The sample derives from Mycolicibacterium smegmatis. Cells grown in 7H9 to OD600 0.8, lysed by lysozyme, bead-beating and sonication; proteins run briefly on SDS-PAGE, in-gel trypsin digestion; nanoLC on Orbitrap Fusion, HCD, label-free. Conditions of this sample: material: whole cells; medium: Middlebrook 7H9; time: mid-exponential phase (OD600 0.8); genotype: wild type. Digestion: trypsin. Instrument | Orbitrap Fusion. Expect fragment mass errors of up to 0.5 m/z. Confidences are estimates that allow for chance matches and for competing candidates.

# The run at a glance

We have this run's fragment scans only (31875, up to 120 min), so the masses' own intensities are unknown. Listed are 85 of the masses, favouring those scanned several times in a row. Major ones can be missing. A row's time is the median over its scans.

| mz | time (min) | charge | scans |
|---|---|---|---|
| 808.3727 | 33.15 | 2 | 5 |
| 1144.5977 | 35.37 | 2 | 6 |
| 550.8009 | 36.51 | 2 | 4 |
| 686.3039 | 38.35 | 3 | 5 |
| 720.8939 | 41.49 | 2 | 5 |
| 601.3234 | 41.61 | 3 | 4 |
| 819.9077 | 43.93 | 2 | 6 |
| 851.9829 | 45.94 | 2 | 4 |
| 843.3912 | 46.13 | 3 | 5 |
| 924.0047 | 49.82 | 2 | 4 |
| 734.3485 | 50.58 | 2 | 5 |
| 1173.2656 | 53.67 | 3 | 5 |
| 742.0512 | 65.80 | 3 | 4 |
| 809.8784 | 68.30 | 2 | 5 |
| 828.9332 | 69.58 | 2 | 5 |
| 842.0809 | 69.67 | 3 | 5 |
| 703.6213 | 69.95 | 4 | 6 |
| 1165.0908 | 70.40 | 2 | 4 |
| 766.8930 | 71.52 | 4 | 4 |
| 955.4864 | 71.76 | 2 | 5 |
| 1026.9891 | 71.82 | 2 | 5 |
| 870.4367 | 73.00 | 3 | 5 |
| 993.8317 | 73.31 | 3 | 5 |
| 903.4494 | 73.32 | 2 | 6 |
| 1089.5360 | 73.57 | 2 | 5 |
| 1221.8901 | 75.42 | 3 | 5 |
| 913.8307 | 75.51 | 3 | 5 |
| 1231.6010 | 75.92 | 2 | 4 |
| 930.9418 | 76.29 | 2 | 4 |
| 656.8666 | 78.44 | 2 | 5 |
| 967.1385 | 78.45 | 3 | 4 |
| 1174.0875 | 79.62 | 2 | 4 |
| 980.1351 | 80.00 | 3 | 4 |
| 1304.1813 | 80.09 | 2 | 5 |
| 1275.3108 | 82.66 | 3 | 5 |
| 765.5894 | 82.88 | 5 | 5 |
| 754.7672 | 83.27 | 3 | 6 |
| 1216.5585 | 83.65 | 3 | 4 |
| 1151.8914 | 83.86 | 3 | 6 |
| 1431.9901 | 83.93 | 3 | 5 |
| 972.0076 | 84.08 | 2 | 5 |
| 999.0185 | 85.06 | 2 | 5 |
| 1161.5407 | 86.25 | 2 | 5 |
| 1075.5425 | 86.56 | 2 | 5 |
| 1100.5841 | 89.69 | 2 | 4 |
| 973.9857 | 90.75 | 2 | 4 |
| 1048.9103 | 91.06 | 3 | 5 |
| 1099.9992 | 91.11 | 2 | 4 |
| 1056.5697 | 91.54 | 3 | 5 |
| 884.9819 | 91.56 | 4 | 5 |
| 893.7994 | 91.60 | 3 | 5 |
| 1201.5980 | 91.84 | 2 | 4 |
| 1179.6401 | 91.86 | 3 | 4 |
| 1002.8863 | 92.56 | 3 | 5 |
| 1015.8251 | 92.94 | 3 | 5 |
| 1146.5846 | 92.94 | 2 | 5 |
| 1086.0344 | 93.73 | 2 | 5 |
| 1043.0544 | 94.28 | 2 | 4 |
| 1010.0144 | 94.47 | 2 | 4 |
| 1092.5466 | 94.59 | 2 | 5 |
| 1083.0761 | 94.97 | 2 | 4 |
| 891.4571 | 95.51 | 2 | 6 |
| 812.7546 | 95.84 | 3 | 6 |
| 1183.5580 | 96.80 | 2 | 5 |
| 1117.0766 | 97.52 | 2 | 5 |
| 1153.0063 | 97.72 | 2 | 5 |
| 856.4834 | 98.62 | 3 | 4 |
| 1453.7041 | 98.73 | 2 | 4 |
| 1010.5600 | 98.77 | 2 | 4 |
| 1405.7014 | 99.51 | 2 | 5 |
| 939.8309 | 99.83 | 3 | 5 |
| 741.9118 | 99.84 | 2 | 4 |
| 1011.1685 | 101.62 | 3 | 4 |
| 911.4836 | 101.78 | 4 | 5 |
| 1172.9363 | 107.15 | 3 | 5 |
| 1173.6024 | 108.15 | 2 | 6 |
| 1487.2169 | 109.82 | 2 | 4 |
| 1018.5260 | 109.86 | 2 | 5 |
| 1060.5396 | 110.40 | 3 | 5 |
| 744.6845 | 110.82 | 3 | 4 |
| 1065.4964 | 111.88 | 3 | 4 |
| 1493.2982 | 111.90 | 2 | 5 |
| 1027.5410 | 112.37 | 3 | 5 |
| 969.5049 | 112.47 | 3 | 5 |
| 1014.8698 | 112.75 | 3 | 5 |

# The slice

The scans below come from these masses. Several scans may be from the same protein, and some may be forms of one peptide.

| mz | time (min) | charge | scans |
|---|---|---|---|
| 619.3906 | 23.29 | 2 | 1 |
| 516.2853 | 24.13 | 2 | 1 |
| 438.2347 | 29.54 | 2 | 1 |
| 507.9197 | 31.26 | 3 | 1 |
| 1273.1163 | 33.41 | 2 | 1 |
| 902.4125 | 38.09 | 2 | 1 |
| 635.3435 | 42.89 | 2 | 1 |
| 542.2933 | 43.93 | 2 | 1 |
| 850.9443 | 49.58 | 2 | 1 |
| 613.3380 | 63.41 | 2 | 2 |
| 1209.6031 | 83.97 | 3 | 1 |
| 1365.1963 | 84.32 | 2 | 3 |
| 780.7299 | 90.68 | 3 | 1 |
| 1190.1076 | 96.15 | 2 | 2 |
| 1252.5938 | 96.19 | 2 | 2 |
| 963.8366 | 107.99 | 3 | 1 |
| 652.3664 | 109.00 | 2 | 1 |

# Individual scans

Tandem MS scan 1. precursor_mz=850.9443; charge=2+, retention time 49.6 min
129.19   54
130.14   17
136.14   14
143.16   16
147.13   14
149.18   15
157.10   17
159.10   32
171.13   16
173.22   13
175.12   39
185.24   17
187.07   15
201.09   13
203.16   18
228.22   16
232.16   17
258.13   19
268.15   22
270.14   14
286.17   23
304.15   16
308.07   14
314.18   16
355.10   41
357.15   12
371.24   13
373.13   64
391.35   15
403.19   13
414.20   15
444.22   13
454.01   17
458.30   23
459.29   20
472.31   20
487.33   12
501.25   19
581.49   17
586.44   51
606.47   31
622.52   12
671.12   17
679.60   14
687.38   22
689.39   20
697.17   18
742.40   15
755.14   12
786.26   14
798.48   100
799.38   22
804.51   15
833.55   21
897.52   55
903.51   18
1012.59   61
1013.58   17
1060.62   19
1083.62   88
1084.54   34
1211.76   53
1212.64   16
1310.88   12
Peptide call: DSTSVKADVPDVVAAAR - 0.99
From: Glutamyl-tRNA(Gln) amidotransferase subunit A (gatA, I7FB57)
Peak annotations: y8 (798.48); y11 (1083.62); b4-H2O (373.13); y10 (1012.59); y9 (897.52); y12 (1211.76); y6 (586.44); y1 or a2 (175.12); y11 13C (1084.54); y12^2 (606.47); b3-H2O (286.17); y8 13C (799.38); b7 (689.39); b5-H2O (472.31); b9 (903.51); b2 (203.16); y1-H2O (157.10); y10 13C (1013.58); b3 (304.15); y12 13C (1212.64); y2-H2O (228.22); b8 (804.51); y4-NH3 (371.24); y5 (487.33); y13 (1310.88)

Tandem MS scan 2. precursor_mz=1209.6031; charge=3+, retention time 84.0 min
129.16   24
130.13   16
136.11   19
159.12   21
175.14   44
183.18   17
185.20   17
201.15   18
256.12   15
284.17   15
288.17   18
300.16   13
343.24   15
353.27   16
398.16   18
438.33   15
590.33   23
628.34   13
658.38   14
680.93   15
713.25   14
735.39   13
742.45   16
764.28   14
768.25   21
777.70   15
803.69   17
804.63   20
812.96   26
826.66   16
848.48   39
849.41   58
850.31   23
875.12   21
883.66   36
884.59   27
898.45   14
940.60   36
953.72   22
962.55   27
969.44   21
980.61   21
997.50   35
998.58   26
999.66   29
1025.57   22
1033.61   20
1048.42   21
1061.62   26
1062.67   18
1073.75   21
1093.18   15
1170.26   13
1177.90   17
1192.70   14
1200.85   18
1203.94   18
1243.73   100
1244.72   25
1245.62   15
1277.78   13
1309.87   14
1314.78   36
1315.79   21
Peptide call: NPWNTERVPGGSGGGSAAALAAYQAPLAIGSDTGGSIR - 0.99
From: Glutamyl-tRNA(Gln) amidotransferase subunit A (gatA, I7FB57)
Peak annotations: y13 (1243.73); y9 (849.41); y1 (175.14); b18^2 (848.48); b19^2 (883.66); b20^2 (940.60); y14 (1314.78); b8 (997.50); y10 (962.55); b17^2 (812.96); b8 13C (998.58); y13 13C (1244.72); y6 (590.33); y9 13C (850.31); imm W (159.12); y11 (1033.61); imm Y (136.11); y2 (288.17); b3 (398.16); precursor-H2O^3 (1203.94); b6 (742.45); y7^2 (353.27); b23^2 (1093.18); b7 (898.45); b25^2 (1192.70)

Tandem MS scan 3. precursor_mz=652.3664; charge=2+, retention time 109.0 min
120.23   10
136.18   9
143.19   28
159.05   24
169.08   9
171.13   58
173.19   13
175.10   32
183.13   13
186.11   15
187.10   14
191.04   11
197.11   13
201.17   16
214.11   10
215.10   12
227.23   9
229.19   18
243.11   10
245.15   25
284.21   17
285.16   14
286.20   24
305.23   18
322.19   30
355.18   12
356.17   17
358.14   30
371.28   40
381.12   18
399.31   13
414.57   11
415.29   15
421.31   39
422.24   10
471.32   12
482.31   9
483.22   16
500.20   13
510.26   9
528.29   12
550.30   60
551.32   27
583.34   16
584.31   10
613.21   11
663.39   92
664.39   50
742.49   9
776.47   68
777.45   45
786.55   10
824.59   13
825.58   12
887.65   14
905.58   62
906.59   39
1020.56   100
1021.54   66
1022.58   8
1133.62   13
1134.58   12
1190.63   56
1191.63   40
Peptide call: LGLDELLEVFR - 0.99
From: Transcriptional regulator, GntR family protein (MSMEG_2453, A0QV55)
Peak annotations: y8 (1020.56); y5 (663.39); y6 (776.47); y8 13C (1021.54); y7 (905.58); y4 (550.30); b2 (171.13); y10 (1190.63); y5 13C (664.39); y6 13C (777.45); y10 13C (1191.63); a4 (371.28); y7 13C (906.59); y3 (421.31); y1 (175.10); y2 (322.19); a2 (143.19); y4 13C (551.32); b4-H2O (381.12); b3 (284.21); y9 (1133.62); b4 (399.31); b5 (528.29); imm F (120.23); y3 13C (422.24); b5-H2O (510.26)

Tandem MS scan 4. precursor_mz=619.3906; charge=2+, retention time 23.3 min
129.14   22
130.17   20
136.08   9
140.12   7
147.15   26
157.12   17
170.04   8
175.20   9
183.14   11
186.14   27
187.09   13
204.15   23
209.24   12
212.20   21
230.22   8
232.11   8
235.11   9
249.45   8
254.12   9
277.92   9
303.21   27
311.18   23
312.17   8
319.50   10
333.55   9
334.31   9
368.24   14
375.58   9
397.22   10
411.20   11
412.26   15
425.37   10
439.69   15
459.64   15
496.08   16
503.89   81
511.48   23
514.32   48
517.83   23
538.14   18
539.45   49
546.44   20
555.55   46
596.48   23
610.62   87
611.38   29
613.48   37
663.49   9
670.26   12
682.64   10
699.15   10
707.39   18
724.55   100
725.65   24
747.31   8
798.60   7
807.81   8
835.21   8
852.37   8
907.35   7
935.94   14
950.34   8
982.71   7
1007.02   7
Peptide call: RVALVGKPNVGK - 0.99
From: GTPase Der (engA, I7FF59)
Peak annotations: b7 (724.55); precursor-H2O^2 (610.62); b5 (539.45); y5 (514.32); y3 (303.21); y2-H2O (186.14); y1 (147.15); b7 13C (725.65); y2 (204.15); b6 (596.48); a5 (511.48); a1 or y1-H2O (129.14); b7-NH3 (707.39); a4 (412.26); y8 (798.60); y10 (982.71)

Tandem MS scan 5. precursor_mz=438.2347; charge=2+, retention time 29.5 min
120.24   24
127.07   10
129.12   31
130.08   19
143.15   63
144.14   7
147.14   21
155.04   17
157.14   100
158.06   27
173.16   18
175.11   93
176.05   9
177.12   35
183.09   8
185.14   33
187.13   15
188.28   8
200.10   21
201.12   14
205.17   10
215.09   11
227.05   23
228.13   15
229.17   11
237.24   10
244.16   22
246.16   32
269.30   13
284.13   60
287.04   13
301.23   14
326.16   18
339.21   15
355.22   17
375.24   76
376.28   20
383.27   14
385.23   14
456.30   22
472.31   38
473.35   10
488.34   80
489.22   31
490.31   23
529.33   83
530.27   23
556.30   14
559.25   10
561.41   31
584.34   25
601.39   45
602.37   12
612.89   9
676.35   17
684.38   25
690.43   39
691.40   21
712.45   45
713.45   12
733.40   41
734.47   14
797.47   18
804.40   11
Peptide call: AAGFGPEVK - 0.99
From: Glutamyl-tRNA(Gln) amidotransferase subunit A (gatA, I7FB57)
Peak annotations: y5 (529.33); y3 (375.24); b2 (143.15); y7 (733.40); y4 (472.31); y2 (246.16); y1-H2O (129.12); imm F (120.24); y5 13C (530.27); b3 (200.10); y1 (147.14); y3 13C (376.28); y6 (676.35); y7 13C (734.47); y8 (804.40); y4 13C (473.35)

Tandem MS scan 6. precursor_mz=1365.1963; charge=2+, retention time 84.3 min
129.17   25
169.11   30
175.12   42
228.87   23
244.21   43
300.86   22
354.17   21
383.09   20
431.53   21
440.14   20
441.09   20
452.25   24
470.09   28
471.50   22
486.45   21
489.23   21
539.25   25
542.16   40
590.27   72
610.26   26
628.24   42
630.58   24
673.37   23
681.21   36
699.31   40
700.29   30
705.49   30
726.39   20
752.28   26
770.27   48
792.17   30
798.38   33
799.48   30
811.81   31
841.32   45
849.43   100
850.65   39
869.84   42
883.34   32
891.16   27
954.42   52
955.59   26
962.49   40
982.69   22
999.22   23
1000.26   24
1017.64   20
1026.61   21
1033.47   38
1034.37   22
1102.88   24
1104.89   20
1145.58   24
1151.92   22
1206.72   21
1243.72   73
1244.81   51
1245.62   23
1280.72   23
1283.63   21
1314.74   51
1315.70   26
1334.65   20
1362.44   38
Compared with scan 2, the neutral mass is about 897.41 Da lighter. Shared peaks include that scan's y1, y6, y9, y10, y11, y13 and y14.
Peptide call: VPGGSGGGSAAALAAYQAPLAIGSDTGGSIR - 0.90
From: Glutamyl-tRNA(Gln) amidotransferase subunit A (gatA, I7FB57)
Peak annotations: y9 (849.43); y13 (1243.72); y6 (590.27); y14 (1314.74); y13 13C (1244.81); y1 (175.12); a10 (699.31); y10 (962.49); y11 (1033.47); b11 (798.38); y8 (792.17); y7 (705.49); a2 (169.11); y14 13C (1315.70); y11 13C (1034.37); b13 (982.69); y5 (489.23)

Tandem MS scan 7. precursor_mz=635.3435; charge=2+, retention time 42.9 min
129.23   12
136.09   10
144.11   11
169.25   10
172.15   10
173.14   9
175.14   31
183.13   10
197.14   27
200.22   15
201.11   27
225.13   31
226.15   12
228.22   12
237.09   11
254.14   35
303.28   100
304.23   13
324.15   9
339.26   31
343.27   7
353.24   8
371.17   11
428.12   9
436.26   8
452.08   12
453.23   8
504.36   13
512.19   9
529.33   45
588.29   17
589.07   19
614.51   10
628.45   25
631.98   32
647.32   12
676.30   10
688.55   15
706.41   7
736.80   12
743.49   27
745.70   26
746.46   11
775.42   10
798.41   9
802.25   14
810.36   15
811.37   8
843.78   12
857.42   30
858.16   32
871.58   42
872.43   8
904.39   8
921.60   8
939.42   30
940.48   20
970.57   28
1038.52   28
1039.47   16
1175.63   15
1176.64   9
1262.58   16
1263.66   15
Peptide call: EAVVQDVPGVTR - 0.99
From: GTPase Der (engA, I7FF59)
Peak annotations: y5 (529.33); y8 (871.58); y1 (175.14); y9 (970.57); b2 (201.11); y7 (743.49); y6 (628.45); a4 (371.17); b2-H2O (183.13); y8 13C (872.43); y8^2 (436.26)

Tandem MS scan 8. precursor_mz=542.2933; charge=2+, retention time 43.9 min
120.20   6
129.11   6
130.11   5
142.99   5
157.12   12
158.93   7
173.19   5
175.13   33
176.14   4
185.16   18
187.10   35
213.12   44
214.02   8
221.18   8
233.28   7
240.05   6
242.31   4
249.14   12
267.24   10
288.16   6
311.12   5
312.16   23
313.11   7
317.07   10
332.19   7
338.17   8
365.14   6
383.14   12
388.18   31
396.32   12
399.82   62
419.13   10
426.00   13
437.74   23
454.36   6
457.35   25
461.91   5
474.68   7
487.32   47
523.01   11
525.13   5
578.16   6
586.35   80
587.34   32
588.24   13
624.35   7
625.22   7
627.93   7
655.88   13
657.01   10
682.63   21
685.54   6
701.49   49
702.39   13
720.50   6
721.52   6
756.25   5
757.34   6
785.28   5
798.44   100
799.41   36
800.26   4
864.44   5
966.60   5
Against scan 1, this peptide measures about 617.30 Da lighter. Shared peaks include scan 1's y5, y6 and y8. Moved by the same mass: scan 1's b8 to 187.10 (b2 here).
Peptide call: ADVPDVVAAAR - 0.99
From: Glutamyl-tRNA(Gln) amidotransferase subunit A (gatA, I7FB57)
Peak annotations: y8 (798.44); y6 (586.35); y8^2 (399.82); y7 (701.49); y5 (487.32); y8 13C (799.41); b2 (187.10); y1 (175.13); y6 13C (587.34); y4 (388.18); y7 13C (702.39); b4 (383.14); y1-H2O (157.12); y3 (317.07); b4-H2O (365.14)

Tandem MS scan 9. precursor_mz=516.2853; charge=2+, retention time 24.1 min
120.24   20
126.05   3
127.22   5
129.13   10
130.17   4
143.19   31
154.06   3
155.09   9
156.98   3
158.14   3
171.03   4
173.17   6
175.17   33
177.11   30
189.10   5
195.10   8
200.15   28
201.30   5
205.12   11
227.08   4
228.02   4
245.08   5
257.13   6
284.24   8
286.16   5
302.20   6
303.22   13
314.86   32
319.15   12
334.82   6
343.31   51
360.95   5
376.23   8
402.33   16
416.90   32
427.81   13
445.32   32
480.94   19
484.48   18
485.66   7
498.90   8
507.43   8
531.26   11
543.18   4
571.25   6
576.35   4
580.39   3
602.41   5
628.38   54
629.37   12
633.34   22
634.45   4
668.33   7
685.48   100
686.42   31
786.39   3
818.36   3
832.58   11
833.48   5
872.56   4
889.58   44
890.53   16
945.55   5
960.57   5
Relative to scan 5, the neutral mass is about 156.10 Da heavier. Recurring here: that scan's b2 and b3. Shifted by that mass: scan 5's y1 to 303.22 (y2 here), y2 to 402.33 (y3 here), y3 to 531.26 (y4 here), y4 to 628.38 (y5 here), y5 to 685.48 (y6 here).
Peptide call: AAGFGPEVKR - 0.99
From: Glutamyl-tRNA(Gln) amidotransferase subunit A (gatA, I7FB57)
Peak annotations: y6 (685.48); y5 (628.38); y6^2 (343.31); y8 (889.58); y1 (175.17); y8^2 (445.32); y5^2 (314.86); y7^2 (416.90); y6 13C (686.42); b2 (143.19); b3 (200.15); imm F (120.24); y9^2 (480.94); y3 (402.33); y8 13C (890.53); y2 (303.22); a4 (319.15); y5 13C (629.37); y4 (531.26); y7 (832.58); precursor-H2O^2 (507.43); a5 (376.23); y6-NH3 (668.33); y2-NH3 (286.16); y7 13C (833.48); y9 (960.57); y8-NH3 (872.56)

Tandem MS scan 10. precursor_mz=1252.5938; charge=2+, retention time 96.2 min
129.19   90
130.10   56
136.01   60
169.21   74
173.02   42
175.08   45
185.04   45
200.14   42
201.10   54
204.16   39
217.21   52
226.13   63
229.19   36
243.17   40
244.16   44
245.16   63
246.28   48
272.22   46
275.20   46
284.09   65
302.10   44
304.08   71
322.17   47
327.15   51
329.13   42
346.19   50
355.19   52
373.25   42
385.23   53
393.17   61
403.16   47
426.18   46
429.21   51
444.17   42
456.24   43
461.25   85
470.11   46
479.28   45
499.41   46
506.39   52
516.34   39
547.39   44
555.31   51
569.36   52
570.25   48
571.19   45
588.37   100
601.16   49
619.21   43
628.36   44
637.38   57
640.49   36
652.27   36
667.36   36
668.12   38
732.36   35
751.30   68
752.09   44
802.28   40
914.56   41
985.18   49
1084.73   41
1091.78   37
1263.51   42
Peptide call: IMIGTYALSAGYYDAYYNQAQK - 0.90
From: Glutamyl-tRNA(Gln) amidotransferase subunit A (gatA, I7FB57)
Peak annotations: y5 (588.37); y6 (751.30); b2 (245.16); imm Y (136.01); a2 (217.21); y3 (346.19); y2 (275.20); y4-H2O (456.24); y10 (1263.51); y7 (914.56); b5 (516.34); b7-H2O (732.36)

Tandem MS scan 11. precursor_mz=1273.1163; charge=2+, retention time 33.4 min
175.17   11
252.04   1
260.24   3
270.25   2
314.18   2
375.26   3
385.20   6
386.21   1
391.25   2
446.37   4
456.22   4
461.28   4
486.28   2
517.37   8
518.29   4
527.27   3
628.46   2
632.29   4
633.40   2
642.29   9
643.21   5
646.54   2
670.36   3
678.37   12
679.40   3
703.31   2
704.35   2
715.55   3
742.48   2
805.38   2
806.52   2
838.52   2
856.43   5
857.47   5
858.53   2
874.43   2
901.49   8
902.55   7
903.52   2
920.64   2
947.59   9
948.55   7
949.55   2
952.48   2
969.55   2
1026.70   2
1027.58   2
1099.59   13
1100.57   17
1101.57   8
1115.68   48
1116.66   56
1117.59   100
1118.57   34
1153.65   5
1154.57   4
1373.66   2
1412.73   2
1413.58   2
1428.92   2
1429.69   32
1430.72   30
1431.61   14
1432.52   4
Peptide call: GEADAASLWSLGVGEPHPISAMHGR - 0.35 / something unlisted - 0.65
From: GTPase Der (engA, I7FF59), if the peptide is right
Peak annotations: y1 (175.17); b9 (901.49); b8 (715.55)

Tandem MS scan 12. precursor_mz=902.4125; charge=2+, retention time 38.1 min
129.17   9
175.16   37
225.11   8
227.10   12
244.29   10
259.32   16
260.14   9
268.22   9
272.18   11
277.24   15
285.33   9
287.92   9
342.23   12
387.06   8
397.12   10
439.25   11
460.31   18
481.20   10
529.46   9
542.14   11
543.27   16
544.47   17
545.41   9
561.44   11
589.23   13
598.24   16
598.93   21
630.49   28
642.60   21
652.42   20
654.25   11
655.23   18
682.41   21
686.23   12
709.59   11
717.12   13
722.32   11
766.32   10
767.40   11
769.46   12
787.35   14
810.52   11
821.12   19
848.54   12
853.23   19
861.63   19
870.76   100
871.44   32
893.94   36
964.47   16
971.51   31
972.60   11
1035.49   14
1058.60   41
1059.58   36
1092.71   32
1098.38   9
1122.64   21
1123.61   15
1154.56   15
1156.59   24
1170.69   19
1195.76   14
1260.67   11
Peptide call: VGDDGTHSAEEVM[+15.9949]ALTR - 0.99
From: Glutamyl-tRNA(Gln) amidotransferase subunit A (gatA, I7FB57)
Peak annotations: y1 (175.16); y11^2 (630.49); b7 (682.41); y10 (1122.64); y4 (460.31); y8 (964.47); y10 13C (1123.61); y9 (1035.49); b8 (769.46); a7 (654.25); y13^2 (709.59); b3 (272.18); a2 (129.17); b11 (1098.38); b4 (387.06)

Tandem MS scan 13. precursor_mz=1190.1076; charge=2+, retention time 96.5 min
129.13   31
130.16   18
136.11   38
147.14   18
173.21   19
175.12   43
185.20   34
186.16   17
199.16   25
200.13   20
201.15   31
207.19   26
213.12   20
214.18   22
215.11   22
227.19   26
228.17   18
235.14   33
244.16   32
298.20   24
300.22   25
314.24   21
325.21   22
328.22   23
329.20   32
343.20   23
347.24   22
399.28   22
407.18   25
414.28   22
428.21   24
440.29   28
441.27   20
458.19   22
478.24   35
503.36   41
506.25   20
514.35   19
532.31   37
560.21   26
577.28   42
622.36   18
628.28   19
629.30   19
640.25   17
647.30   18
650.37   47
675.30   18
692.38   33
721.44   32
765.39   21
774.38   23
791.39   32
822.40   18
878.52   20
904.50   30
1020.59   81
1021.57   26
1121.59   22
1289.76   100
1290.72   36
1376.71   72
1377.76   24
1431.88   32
Peptide call: AYENVDVLVSPATPTTAFGLGEK - 0.99
From: Glutamyl-tRNA(Gln) amidotransferase subunit A (gatA, I7FB57)
Peak annotations: y13 (1289.76); y10 (1020.59); y14 (1376.71); y6 (650.37); b5 (577.28); y5 (503.36); imm Y (136.11); y13 13C (1290.72); b4 (478.24); b2 (235.14); b6 (692.38); b7 (791.39); y7 (721.44); y1-H2O (129.13); b8 (904.50); b5-NH3 (560.21); a2 (207.19); y10 13C (1021.57); y14 13C (1377.76); y4-H2O (428.21); b7-NH3 (774.38); y11 (1121.59); b6-NH3 (675.30); y1 (147.14); y8 (822.40)

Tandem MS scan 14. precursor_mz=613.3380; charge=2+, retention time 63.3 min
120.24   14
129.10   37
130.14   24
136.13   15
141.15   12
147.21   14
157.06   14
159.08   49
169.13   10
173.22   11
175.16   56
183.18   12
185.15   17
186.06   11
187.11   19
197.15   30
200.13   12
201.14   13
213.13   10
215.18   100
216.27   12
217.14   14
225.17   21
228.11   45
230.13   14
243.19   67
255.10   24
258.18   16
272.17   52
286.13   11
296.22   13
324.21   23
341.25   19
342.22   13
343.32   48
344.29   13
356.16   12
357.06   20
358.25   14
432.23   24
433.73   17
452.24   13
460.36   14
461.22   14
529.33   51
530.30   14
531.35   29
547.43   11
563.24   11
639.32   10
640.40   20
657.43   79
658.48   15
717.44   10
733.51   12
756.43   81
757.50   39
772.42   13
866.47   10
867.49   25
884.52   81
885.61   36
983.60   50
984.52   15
Peptide call: ELVQVQWAPR - 0.99
From: GTPase Der (engA, I7FF59)
Peak annotations: a2 (215.18); y7 (884.52); y6 (756.43); y5 (657.43); b2 (243.19); y1 (175.16); y2 (272.17); y4 (529.33); y8 (983.60); imm W (159.08); y3 (343.32); y6 13C (757.50); y7 13C (885.61); y7-NH3 (867.49); b3-H2O (324.21); b2-H2O (225.17); y5-NH3 (640.40); y5 13C (658.48); y8 13C (984.52); y1-H2O (157.06); y4 13C (530.30); b4-H2O (452.24); b3 (342.22); b7-NH3 or y7-H2O (866.47)

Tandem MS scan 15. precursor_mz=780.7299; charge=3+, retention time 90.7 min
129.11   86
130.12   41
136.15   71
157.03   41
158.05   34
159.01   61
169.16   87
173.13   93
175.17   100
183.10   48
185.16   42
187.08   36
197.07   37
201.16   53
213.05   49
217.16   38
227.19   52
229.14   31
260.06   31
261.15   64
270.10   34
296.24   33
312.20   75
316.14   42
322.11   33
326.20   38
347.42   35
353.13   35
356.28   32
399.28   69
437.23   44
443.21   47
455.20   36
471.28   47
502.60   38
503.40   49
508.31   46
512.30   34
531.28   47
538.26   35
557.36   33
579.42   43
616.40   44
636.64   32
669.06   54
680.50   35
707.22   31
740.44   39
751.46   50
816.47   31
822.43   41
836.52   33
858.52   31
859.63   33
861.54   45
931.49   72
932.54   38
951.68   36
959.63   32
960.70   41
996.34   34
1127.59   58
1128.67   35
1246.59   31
Peptide call: SVVHDMAGTTVDPVDSLIELGGK - 0.99
From: GTPase Der (engA, I7FF59)
Peak annotations: y1-H2O (129.11); y9 (931.49); b8^2 (399.28); y3 (261.15); a2 (159.01); y11 (1127.59); y5 (503.40); y6 (616.40); y9 13C (932.54); b2 (187.08); b5 (538.26); y11 13C (1128.67); y17^2 (836.52); y19^2 (959.63); y8 (816.47)

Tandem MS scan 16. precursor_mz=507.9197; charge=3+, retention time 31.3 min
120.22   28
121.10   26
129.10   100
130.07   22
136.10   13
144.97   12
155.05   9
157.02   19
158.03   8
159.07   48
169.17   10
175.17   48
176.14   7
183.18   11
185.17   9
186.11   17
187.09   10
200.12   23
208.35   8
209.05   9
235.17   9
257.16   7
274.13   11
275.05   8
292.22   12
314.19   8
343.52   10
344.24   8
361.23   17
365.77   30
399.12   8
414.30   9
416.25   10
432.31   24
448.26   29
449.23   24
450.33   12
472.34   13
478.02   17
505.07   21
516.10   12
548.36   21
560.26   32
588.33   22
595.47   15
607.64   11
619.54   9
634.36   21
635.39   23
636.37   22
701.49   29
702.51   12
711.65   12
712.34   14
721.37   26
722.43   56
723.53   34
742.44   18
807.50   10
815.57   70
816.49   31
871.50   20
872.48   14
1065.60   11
Peptide call: VGQATGHEFYASVR - 0.99
From: GTPase Der (engA, I7FF59)
Peak annotations: a2 (129.10); y1 (175.17); imm F (120.22); y4 (432.31); y8^2 (505.07); y7 (871.50); b2 or y1-H2O (157.02); y6 (742.44); y3 (361.23); y5 (595.47); y7 13C (872.48); imm Y (136.10); y9 (1065.60); y2 (274.13); y4-H2O (414.30); y11^2 (619.54); y3-NH3 (344.24)

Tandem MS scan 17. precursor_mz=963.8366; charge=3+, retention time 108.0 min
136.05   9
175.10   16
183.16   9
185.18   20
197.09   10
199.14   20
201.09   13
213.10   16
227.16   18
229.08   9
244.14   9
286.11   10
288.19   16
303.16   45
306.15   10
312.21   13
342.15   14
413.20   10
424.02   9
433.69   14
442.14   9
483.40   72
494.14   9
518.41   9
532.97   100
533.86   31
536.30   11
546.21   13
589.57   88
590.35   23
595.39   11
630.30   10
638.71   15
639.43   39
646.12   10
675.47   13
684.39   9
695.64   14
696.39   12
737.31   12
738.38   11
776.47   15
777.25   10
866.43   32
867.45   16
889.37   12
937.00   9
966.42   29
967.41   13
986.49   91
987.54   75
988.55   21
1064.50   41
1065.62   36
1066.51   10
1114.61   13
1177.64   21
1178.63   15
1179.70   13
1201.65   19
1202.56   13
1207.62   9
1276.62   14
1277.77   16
Peptide call: THGAIDAAEVVIVLIDASQPLTEQDQR - 0.99
From: GTPase Der (engA, I7FF59)
Peak annotations: b11^2 (532.97); y8 (986.49); b12^2 (589.57); b10^2 (483.40); y2 (303.16); b11 (1064.50); b9 (866.43); b12 (1177.64); y10 (1201.65); b9 13C (867.45); y1 (175.10); b12 13C (1178.63); b13^2 (638.71); y6 (776.47); b13 (1276.62); b9^2 (433.69); b14^2 (695.64); y4 (546.21); y10 13C (1202.56); y9 (1114.61); y7 (889.37); b8 (737.31); b6 (595.39); y2-NH3 (286.11)

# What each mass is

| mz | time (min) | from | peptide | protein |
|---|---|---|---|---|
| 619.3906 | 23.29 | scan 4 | RVALVGKPNVGK | engA |
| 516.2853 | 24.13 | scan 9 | AAGFGPEVKR | gatA |
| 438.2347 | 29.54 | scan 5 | AAGFGPEVK | gatA |
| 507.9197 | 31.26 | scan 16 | VGQATGHEFYASVR | engA |
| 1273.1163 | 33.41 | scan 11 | GEADAASLWSLGVGEPHPISAMHGR (only a guess) | engA, if the peptide is right |
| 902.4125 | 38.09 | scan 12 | VGDDGTHSAEEVM[+15.9949]ALTR | gatA |
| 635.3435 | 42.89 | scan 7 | EAVVQDVPGVTR | engA |
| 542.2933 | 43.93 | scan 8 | ADVPDVVAAAR | gatA |
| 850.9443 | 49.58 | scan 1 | DSTSVKADVPDVVAAAR | gatA |
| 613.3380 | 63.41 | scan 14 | ELVQVQWAPR | engA |
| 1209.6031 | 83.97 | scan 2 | NPWNTERVPGGSGGGSAAALAAYQAPLAIGSDTGGSIR | gatA |
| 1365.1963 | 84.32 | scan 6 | VPGGSGGGSAAALAAYQAPLAIGSDTGGSIR | gatA |
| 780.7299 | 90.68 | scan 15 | SVVHDMAGTTVDPVDSLIELGGK | engA |
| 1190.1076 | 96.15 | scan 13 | AYENVDVLVSPATPTTAFGLGEK | gatA |
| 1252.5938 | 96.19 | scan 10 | IMIGTYALSAGYYDAYYNQAQK | gatA |
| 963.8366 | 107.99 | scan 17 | THGAIDAAEVVIVLIDASQPLTEQDQR | engA |
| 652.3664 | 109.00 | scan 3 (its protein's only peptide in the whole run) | LGLDELLEVFR | Transcriptional regulator, GntR family protein (A0QV55) (rests on one peptide) |

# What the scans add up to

- Scans 1, 2, 5, 6, 8, 9, 10, 12 and 13: 9 peptides of Glutamyl-tRNA(Gln) amidotransferase subunit A (gatA, I7FB57). These scans cover residues 146-183, 240-256, 340-366, 368-389 and 401-423 of its 494 residues.
- Scans 4, 7, 14, 15, 16 and 17: 6 peptides of GTPase Der (engA, I7FF59). These scans cover residues 60-71, 211-222, 235-257, 271-311 and 348-357 of its 471 residues. Scan 11 may belong here too.